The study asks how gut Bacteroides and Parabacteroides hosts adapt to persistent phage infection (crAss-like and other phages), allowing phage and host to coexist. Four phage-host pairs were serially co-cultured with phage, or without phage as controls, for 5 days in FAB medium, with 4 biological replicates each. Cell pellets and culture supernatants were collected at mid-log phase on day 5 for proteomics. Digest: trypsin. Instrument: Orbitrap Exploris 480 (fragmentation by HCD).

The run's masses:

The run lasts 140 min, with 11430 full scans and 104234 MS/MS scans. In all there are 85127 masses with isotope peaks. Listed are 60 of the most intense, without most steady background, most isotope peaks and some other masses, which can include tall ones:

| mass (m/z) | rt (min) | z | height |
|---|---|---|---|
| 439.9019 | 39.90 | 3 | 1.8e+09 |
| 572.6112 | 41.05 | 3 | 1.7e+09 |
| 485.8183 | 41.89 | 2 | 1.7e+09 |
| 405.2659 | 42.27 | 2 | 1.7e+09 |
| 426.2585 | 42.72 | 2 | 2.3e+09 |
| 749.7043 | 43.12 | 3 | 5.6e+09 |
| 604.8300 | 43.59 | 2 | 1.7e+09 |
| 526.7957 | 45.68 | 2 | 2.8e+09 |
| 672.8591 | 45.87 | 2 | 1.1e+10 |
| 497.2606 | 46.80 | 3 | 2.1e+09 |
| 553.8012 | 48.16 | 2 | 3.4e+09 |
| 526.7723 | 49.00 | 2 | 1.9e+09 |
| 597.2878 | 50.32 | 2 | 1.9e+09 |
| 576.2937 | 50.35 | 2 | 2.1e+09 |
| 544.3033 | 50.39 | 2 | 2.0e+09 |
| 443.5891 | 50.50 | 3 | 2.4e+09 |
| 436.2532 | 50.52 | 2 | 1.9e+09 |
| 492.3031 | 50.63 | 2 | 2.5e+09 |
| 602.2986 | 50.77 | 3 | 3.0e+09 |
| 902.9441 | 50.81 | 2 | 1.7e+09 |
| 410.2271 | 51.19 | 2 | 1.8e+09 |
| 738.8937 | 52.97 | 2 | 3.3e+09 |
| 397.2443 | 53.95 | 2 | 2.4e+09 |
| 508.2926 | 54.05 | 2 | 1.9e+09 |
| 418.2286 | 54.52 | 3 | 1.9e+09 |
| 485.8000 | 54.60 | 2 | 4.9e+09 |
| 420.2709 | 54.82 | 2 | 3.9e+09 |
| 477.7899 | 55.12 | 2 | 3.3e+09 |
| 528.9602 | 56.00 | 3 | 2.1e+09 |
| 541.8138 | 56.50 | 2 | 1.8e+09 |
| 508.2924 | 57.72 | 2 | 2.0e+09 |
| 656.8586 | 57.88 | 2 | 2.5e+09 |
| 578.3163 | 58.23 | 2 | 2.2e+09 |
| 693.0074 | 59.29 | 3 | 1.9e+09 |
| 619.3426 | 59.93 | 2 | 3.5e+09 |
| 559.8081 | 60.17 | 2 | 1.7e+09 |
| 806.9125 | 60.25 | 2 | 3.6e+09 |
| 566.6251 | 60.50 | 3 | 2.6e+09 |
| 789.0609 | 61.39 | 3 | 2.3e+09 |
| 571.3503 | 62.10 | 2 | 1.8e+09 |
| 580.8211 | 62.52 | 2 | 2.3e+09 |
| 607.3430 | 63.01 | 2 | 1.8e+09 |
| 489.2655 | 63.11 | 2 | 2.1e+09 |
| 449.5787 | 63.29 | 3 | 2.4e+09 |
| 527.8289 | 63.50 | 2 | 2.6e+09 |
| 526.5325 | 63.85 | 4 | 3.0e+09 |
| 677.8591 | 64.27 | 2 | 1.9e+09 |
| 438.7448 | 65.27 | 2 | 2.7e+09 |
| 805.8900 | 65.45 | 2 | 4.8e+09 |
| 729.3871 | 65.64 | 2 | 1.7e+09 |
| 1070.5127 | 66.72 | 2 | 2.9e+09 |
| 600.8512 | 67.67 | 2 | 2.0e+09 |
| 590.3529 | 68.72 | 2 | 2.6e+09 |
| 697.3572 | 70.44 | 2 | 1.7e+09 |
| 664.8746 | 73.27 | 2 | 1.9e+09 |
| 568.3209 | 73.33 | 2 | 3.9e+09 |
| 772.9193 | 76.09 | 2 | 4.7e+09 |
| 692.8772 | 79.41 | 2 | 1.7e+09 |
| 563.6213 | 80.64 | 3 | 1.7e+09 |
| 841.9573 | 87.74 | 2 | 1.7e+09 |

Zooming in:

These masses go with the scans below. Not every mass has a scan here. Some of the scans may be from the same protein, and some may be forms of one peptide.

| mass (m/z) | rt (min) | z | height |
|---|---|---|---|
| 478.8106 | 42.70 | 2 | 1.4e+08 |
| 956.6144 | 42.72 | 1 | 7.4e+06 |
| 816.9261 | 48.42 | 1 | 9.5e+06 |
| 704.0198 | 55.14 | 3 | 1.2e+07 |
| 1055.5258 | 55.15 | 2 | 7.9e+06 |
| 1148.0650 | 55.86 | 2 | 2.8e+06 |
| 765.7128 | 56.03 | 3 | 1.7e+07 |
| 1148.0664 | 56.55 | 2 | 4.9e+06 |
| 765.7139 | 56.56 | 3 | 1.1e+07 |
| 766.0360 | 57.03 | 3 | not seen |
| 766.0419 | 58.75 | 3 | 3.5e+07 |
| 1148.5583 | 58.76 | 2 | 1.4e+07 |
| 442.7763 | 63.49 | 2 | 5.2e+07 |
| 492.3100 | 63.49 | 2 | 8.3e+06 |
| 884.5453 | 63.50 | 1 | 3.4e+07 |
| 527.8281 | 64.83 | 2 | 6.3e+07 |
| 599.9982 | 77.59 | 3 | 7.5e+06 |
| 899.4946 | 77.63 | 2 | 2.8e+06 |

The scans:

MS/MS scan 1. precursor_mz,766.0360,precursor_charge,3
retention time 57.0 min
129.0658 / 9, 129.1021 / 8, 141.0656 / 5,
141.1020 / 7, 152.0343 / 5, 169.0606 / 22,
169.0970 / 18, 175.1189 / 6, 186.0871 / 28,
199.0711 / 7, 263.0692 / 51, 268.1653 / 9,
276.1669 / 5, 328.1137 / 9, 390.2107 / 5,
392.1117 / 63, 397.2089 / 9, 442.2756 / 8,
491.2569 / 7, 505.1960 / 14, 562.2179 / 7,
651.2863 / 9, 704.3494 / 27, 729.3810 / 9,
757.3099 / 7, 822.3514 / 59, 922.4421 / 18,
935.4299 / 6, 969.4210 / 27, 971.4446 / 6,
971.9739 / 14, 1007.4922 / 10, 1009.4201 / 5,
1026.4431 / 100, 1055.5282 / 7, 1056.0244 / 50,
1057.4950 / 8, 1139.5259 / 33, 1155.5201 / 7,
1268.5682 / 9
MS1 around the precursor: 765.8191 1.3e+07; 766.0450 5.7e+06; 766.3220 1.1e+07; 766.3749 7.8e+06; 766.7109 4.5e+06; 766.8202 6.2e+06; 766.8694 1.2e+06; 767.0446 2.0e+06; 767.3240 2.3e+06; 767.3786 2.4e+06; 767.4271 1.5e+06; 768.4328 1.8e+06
Peaks accounted for:
129.1021	y1-18
169.0606	b2-17
186.0871	b2
268.1653	internal PAV
397.2089	y3
704.3494	y19^3+
922.4421	y16^2+
971.9739	y17^2+
1007.4922	y18^2+
1056.0244	y19^2+
1155.5201	y10
Possible peptides:
#1 GQPAVFQGEKVEGN(deam)DQTISYK (70%)
#2 GQPAVFQGEKVEGNDQ(deam)TISYK (10%)

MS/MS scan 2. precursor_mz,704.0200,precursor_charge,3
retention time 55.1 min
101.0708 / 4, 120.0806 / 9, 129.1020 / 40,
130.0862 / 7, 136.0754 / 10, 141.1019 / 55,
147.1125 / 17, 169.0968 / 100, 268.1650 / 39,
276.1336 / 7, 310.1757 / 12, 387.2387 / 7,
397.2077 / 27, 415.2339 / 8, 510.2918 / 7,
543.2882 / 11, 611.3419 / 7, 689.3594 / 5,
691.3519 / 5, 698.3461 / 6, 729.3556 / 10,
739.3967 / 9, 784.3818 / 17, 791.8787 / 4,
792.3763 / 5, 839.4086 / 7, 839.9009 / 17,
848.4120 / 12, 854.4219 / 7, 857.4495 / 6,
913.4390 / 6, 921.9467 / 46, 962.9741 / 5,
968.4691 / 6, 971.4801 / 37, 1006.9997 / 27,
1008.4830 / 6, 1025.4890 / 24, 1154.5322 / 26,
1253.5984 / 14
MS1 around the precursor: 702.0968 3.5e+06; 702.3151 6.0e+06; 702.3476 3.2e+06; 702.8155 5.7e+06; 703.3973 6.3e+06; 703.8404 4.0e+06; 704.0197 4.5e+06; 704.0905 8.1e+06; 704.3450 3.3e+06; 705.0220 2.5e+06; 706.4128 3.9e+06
Peaks accounted for:
101.0708	immonium Q
120.0806	immonium F
129.1020	y1-18
130.0862	y1-17
136.0754	immonium Y
141.1019	a2
147.1125	y1
169.0968	b2
268.1650	b3
276.1336	internal FQ
310.1757	y2
387.2387	a4
397.2077	y3
415.2339	b4
510.2918	y4
543.2882	b5
611.3419	y5
691.3519	y12^2+
698.3461	precursor-17^3+
729.3556	b7
739.3967	y6
784.3818	y14^2+
791.8787	b15-18^2+
792.3763	b15-17^2+
839.4086	y15-18^2+
839.9009	y15-17^2+
848.4120	y15^2+
854.4219	y7
857.4495	b8
913.4390	y16-17^2+
921.9467	y16^2+
962.9741	y17-17^2+
968.4691	y8
971.4801	y17^2+
1006.9997	y18^2+
1025.4890	y9
1154.5322	y10
1253.5984	y11
Possible peptides:
#1 PAVFQGEKVEGNDQTISYK (99%)

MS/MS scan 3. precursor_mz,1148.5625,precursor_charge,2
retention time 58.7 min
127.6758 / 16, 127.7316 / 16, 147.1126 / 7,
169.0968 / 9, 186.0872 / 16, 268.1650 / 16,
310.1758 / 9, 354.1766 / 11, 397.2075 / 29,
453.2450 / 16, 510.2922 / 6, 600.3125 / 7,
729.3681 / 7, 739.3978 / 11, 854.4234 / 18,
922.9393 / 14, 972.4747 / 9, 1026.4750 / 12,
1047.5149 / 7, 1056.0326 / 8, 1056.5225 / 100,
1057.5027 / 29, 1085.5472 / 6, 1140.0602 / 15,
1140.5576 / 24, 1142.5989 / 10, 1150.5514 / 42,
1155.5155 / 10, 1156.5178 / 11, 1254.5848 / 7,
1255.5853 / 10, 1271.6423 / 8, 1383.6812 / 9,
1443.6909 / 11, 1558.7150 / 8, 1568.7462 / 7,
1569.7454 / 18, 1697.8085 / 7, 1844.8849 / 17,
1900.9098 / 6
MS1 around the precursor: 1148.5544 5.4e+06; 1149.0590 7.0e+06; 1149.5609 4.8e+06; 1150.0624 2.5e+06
Compared with scan 2, the neutral mass is about 186.07 Da heavier. The peaks in common include that scan's y1, y2, y3, y4, y6 and y7.
Peaks accounted for:
147.1126	y1
186.0872	b2
268.1650	internal PAV
310.1758	y2
354.1766	b4
397.2075	y3
453.2450	b5
510.2922	y4
600.3125	b6
739.3978	y6
854.4234	y7
1026.4750	y9
1155.5155	y10
1156.5178	y10 M+1
1254.5848	y11
1255.5853	y11 M+1
1568.7462	y14
Possible peptides:
#1 GQPAVFQGEKVEGN(deam)DQTISYK (98%)

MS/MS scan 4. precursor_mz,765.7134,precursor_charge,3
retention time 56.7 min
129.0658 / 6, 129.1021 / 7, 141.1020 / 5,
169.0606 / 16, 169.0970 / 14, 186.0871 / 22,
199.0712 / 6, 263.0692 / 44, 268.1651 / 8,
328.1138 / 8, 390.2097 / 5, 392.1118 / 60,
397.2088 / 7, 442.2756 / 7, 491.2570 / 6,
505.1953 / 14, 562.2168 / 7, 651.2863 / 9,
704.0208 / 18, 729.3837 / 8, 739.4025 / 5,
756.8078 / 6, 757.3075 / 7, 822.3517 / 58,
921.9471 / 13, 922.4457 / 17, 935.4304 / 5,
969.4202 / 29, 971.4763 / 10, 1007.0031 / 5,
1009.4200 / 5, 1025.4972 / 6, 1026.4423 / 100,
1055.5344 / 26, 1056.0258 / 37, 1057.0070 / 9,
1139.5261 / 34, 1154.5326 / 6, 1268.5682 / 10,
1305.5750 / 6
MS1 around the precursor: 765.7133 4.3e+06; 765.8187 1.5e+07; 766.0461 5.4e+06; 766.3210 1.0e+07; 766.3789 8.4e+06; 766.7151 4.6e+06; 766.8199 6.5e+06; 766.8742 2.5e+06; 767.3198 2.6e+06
Against scan 3, this peptide measures about 0.99 Da lighter. Shared peaks include that scan's b2, y3 and y6. Shifted by that mass: that scan's y9 to 1025.4972, y10 to 1154.5326.
Peaks accounted for:
129.1021	y1-18
169.0606	b2-17
186.0871	b2
397.2088	y3
704.0208	y19^3+
739.4025	y6
921.9471	y16^2+
922.4457	y16^2+ M+1
971.4763	y17^2+
1007.0031	y18^2+
1025.4972	y9
1055.5344	y19^2+
1154.5326	y10
Possible peptides:
#1 GQPAVFQGEKVEGNDQTISYK (90%)
Probably mixed in: M(ox)DELGFGNC(cam)TNTR/2 at m/z 765.82, with b2 263.0692, y3 390.2097, b3 392.1118, y4 491.2570, b4 505.1953, b5 562.2168, y5 651.2863, y7 822.3517, y8 969.4202, y9 1026.4423, y10 1139.5261, y11 1268.5682

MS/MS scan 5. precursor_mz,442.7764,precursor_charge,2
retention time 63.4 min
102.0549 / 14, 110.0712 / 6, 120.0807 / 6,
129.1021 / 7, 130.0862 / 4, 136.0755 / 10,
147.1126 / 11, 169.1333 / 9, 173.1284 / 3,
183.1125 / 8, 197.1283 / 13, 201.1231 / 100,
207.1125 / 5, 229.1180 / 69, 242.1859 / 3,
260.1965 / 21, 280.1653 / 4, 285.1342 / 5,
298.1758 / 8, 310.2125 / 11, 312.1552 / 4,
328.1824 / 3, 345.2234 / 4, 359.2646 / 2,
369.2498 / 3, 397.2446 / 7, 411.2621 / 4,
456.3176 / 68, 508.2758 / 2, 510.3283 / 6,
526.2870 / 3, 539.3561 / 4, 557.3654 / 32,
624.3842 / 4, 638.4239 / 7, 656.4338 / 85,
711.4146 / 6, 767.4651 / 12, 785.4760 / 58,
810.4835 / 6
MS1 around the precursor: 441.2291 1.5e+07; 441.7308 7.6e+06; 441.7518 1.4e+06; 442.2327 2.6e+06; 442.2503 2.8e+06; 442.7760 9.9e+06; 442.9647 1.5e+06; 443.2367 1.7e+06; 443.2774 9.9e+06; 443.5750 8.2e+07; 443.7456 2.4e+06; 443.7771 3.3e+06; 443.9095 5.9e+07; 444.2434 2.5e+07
Peaks accounted for:
102.0549	immonium E
129.1021	y1-18
130.0862	y1-17
147.1126	y1
169.1333	internal PV-28
197.1283	internal PV
201.1231	a2
229.1180	b2
242.1859	y2-18
260.1965	y2
280.1653	internal VTP-18
298.1758	internal VTP
310.2125	internal PVL
328.1824	b3
359.2646	y3
397.2446	internal VTPV
411.2621	internal TPVL
456.3176	y4
508.2758	b5-18
526.2870	b5
539.3561	y5-18
557.3654	y5
638.4239	y6-18
656.4338	y6
767.4651	y7-18
785.4760	y7
Possible peptides:
#1 VEVTPVLK (99%)

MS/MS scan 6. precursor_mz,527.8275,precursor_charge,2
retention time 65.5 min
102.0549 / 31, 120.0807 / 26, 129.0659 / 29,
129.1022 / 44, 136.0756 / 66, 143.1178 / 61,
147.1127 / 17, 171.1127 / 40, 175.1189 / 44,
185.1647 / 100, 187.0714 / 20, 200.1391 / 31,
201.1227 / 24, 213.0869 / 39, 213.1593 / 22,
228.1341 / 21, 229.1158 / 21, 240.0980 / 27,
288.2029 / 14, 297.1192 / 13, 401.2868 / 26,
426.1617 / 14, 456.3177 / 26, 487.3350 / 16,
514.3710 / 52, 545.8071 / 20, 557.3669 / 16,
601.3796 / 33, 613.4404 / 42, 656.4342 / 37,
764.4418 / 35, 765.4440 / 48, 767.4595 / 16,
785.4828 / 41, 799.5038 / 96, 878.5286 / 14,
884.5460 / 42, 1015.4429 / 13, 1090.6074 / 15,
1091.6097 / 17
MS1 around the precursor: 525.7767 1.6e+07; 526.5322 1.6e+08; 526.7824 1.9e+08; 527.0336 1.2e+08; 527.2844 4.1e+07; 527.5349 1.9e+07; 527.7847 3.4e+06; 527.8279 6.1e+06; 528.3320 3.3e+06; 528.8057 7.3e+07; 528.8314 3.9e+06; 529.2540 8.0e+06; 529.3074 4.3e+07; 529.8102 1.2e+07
Relative to scan 5, this peptide measures about 170.10 Da heavier. Shared peaks include scan 5's y1, y4, y5, y6 and y7.
Peaks accounted for:
102.0549	immonium E
129.1022	y1-18
143.1178	a2
147.1127	y1
171.1127	b2
456.3177	y4
557.3669	y5
656.4342	y6
767.4595	y7-18
785.4828	y7
884.5460	y8
Possible peptides:
#1 AVVEVTPVLK (99%)
Probably mixed in: EQGEVLLLR/2 at m/z 528.81, with y1 175.1189, y2 288.2029, y3 401.2868, y4 514.3710, y5 613.4404, y7 799.5038

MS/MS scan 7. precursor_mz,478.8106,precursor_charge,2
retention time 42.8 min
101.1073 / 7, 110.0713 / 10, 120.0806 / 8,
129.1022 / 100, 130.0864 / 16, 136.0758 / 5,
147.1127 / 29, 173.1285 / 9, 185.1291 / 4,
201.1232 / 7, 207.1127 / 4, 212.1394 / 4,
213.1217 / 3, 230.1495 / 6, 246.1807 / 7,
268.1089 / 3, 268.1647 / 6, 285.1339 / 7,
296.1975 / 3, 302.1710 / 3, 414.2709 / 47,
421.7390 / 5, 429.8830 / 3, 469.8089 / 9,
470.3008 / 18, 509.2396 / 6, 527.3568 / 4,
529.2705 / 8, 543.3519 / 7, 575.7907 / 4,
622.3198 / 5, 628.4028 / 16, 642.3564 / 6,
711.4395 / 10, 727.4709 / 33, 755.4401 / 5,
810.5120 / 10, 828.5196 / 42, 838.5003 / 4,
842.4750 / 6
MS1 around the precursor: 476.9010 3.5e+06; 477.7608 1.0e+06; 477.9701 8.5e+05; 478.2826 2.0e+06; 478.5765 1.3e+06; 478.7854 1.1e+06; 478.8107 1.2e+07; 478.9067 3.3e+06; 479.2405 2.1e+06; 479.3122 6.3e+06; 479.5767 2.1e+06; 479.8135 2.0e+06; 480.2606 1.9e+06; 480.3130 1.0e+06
Peaks accounted for:
101.1073	a1
129.1022	y1-18
130.0864	y1-17
147.1127	y1
173.1285	internal TV-28
201.1232	internal TV
212.1394	b2-18
213.1217	b2-17
230.1495	b2
246.1807	y2
268.1647	internal PAV
302.1710	internal TVT
414.2709	y4
469.8089	precursor-18^2+
470.3008	precursor-17^2+
527.3568	y5
543.3519	b5
628.4028	y6
711.4395	b7
727.4709	y7
810.5120	b8
828.5196	y8
Possible peptides:
#1 KTVTIPAVK (99%)

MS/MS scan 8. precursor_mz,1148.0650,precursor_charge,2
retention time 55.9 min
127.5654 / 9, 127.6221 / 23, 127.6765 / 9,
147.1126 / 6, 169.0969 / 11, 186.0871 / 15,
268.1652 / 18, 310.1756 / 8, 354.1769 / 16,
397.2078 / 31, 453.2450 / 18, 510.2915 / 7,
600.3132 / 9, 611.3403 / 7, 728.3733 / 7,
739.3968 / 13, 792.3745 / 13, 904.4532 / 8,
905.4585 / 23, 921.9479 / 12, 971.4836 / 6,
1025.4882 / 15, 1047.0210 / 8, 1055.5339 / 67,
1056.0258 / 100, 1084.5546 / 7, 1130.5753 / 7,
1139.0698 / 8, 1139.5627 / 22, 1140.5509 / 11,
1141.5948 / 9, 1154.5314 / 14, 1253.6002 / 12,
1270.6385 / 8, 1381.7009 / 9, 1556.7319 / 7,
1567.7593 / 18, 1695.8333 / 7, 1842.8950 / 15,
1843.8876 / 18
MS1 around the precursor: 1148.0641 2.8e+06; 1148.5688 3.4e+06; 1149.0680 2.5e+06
The same neutral mass as scan 4, at another charge. The peaks in common include scan 4's b2, y3, y6, y9, y10, y16^2+, y17^2+ and y19^2+.
Peaks accounted for:
147.1126	y1
169.0969	internal PA
186.0871	b2
268.1652	internal PAV
310.1756	y2
354.1769	b4
397.2078	y3
453.2450	b5
510.2915	y4
600.3132	b6
611.3403	y5
728.3733	b7
739.3968	y6
921.9479	y16^2+
971.4836	y17^2+
1025.4882	y9
1047.0210	y19-17^2+
1055.5339	y19^2+
1139.0698	precursor-18^2+
1141.5948	b11
1154.5314	y10
1253.6002	y11
1270.6385	b12
1381.7009	y12
1556.7319	b15
1567.7593	y14
1842.8950	y16
1843.8876	y16 M+1
Possible peptides:
#1 GQPAVFQGEKVEGNDQTISYK (99%)

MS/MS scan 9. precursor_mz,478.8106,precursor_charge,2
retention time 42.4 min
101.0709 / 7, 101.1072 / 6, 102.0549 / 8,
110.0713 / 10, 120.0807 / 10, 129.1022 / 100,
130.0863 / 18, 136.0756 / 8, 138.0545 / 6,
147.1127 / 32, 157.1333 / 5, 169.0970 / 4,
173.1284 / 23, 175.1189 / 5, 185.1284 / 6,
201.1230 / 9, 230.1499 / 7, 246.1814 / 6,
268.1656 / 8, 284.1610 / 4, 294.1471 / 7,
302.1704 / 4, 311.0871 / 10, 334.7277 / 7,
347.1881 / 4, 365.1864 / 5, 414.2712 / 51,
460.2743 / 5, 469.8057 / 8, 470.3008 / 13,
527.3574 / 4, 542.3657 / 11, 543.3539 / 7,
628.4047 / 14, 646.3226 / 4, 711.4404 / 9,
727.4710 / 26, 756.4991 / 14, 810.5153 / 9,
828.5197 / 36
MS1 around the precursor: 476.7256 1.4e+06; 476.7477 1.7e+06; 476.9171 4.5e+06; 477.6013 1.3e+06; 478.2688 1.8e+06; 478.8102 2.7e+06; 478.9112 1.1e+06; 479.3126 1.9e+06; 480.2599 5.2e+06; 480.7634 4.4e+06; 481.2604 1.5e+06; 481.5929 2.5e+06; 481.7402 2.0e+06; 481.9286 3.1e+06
Same precursor as scan 7 and at about the same time. The peaks in common include that scan's b8, y1, y2, y4, y5, y6, y7 and y8.
Peaks accounted for:
101.1072	a1
129.1022	y1-18
130.0863	y1-17
147.1127	y1
169.0970	internal PA
173.1284	internal TV-28
201.1230	internal TV
230.1499	b2
246.1814	y2
268.1656	internal PAV
284.1610	internal TVT-18
302.1704	internal TVT
414.2712	y4
469.8057	precursor-18^2+
470.3008	precursor-17^2+
527.3574	y5
543.3539	b5
628.4047	y6
711.4404	b7
727.4710	y7
810.5153	b8
828.5197	y8
Possible peptides:
#1 KTVTIPAVK (99%)

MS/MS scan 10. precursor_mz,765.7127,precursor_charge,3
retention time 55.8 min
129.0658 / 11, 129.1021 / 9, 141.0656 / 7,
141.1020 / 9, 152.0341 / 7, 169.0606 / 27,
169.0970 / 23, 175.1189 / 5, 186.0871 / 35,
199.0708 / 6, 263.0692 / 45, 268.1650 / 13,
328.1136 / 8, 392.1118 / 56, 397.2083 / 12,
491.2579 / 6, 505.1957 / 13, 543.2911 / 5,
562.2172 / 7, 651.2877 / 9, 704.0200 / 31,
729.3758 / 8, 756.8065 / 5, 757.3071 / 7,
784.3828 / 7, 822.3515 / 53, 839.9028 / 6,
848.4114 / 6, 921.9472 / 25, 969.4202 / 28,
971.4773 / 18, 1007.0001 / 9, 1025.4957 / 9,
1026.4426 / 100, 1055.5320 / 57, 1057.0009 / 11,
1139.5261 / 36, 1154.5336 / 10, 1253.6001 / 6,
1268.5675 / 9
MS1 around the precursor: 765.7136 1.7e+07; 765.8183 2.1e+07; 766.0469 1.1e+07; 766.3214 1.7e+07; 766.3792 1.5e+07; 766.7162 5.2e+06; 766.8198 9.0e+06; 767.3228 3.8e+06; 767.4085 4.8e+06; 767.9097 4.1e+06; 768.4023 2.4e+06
Same neutral mass as scan 8, at another charge and at about the same time. Recurring here: scan 8's b2, y3, y9, y10, y11, y16^2+, y17^2+ and y19^2+.
Peaks accounted for:
129.1021	y1-18
169.0606	b2-17
186.0871	b2
268.1650	internal PAV
397.2083	y3
543.2911	internal PAVFQ
704.0200	y19^3+
784.3828	y14^2+
839.9028	y15-17^2+
848.4114	y15^2+
921.9472	y16^2+
971.4773	y17^2+
1007.0001	y18^2+
1025.4957	y9
1055.5320	y19^2+
1154.5336	y10
1253.6001	y11
Possible peptides:
#1 GQPAVFQGEKVEGNDQTISYK (99%)
Probably mixed in: M(ox)DELGFGNC(cam)TNTR/2 at m/z 765.82, with y1 175.1189, b2 263.0692, b3 392.1118, y4 491.2579, b4 505.1957, b5 562.2172, y5 651.2877, y7 822.3515, y8 969.4202, y9 1026.4426, y10 1139.5261, y11 1268.5675

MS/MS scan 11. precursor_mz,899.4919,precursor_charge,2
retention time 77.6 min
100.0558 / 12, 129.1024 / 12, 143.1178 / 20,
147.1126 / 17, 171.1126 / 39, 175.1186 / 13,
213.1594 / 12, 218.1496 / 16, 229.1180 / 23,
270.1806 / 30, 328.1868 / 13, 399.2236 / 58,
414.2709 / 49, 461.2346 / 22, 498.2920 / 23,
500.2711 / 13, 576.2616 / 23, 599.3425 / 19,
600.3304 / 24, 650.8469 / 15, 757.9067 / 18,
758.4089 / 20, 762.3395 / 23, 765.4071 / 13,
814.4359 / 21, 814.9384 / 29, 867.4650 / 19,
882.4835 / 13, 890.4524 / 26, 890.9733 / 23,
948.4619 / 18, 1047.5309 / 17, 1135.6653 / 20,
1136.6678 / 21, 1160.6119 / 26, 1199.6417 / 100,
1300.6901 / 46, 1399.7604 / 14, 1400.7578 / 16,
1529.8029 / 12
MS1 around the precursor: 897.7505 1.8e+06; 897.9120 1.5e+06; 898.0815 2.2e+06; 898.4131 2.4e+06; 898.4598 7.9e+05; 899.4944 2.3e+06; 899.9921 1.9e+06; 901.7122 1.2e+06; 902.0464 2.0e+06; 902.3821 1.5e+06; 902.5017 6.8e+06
Relative to scan 6, this peptide measures about 743.33 Da heavier. Recurring here: scan 6's b2 and y1. Shifted by that mass: scan 6's y4 to 1199.6417 (y11 here), y5 to 1300.6901 (y12 here), y6 to 1399.7604 (y13 here).
Peaks accounted for:
129.1024	y1-18
143.1178	a2
147.1126	y1
171.1126	b2
213.1594	internal VL
218.1496	y2
229.1180	internal VE
270.1806	b3
328.1868	internal VVE
399.2236	b4
461.2346	y5
498.2920	b5
576.2616	y6
599.3425	b6
650.8469	y12^2+
762.3395	y7
814.4359	y15^2+
814.9384	y15^2+ M+1
890.9733	precursor-17^2+
1199.6417	y11
1300.6901	y12
1399.7604	y13
1400.7578	y13 M+1
Possible peptides:
#1 AVVEVTPVLKWDGGEAK (99%)

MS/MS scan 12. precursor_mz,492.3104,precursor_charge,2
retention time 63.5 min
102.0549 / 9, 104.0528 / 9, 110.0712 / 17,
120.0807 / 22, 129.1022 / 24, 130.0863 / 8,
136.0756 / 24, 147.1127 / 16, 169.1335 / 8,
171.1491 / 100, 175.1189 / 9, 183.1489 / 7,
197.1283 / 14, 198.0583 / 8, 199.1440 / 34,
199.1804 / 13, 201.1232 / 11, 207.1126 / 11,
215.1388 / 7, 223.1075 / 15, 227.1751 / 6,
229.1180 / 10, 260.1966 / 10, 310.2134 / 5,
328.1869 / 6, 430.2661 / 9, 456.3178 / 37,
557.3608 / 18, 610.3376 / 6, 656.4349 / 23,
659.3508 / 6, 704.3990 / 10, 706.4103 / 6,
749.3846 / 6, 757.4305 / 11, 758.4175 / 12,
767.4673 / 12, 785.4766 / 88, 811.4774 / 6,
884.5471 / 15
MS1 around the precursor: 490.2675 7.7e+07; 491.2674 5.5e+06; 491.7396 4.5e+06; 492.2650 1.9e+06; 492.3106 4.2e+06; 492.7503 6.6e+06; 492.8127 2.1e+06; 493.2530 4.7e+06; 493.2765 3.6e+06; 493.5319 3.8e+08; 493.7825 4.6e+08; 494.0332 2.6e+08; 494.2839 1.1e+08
Against scan 6, this peptide measures about 71.03 Da lighter. The peaks in common include that scan's y1, y4, y5, y6, y7 and y8.
Peaks accounted for:
102.0549	immonium E
129.1022	y1-18
130.0863	y1-17
147.1127	y1
169.1335	internal PV-28
171.1491	a2
197.1283	internal PV
199.1440	b2
201.1232	internal VT
229.1180	internal VE
260.1966	y2
310.2134	internal PVL
328.1869	b3
456.3178	y4
557.3608	y5
656.4349	y6
706.4103	b7-18
767.4673	y7-18
785.4766	y7
884.5471	y8
Possible peptides:
#1 VVEVTPVLK (99%)

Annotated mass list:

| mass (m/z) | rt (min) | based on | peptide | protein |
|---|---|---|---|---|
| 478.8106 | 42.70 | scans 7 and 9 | KTVTIPAVK | Tetratricopeptide repeat protein (A0A412P5Y6) |
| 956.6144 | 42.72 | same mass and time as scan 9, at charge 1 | KTVTIPAVK | Tetratricopeptide repeat protein (A0A412P5Y6) |
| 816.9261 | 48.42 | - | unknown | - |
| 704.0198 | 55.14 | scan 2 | PAVFQGEKVEGNDQTISYK | Tetratricopeptide repeat protein (A0A412P5Y6) |
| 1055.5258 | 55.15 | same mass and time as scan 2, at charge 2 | PAVFQGEKVEGNDQTISYK | Tetratricopeptide repeat protein (A0A412P5Y6) |
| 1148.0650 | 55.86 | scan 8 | GQPAVFQGEKVEGNDQTISYK | Tetratricopeptide repeat protein (A0A412P5Y6) |
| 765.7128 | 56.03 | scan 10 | GQPAVFQGEKVEGNDQTISYK | Tetratricopeptide repeat protein (A0A412P5Y6) |
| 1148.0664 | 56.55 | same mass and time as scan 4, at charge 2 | GQPAVFQGEKVEGNDQTISYK | Tetratricopeptide repeat protein (A0A412P5Y6) |
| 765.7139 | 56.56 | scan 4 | GQPAVFQGEKVEGNDQTISYK | Tetratricopeptide repeat protein (A0A412P5Y6) |
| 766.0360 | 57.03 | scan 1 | GQPAVFQGEKVEGN(deam)DQTISYK (uncertain) | Tetratricopeptide repeat protein (A0A412P5Y6), if the peptide is right |
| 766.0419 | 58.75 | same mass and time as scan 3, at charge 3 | GQPAVFQGEKVEGN(deam)DQTISYK | Tetratricopeptide repeat protein (A0A412P5Y6) |
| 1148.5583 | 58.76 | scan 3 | GQPAVFQGEKVEGN(deam)DQTISYK | Tetratricopeptide repeat protein (A0A412P5Y6) |
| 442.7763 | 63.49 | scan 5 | VEVTPVLK | Tetratricopeptide repeat protein (A0A412P5Y6) |
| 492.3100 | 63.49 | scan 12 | VVEVTPVLK | Tetratricopeptide repeat protein (A0A412P5Y6) |
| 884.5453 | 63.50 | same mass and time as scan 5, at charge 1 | VEVTPVLK | Tetratricopeptide repeat protein (A0A412P5Y6) |
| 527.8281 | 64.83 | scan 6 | AVVEVTPVLK | Tetratricopeptide repeat protein (A0A412P5Y6) |
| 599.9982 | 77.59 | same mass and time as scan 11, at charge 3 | AVVEVTPVLKWDGGEAK | Tetratricopeptide repeat protein (A0A412P5Y6) (or a close relative) |
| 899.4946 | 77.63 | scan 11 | AVVEVTPVLKWDGGEAK | Tetratricopeptide repeat protein (A0A412P5Y6) (or a close relative) |

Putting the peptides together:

- Scans 2, 3, 4, 5, 6, 7, 8, 9, 10, 11 and 12: 7 peptides of Tetratricopeptide repeat protein (DWX27_16610, A0A412P5Y6, Bacteroides intestinalis). These scans cover residues 63-100 and 133-141 of its 563 residues. 1 of the peptides could also come from a close relative. Scan 1 may belong here too.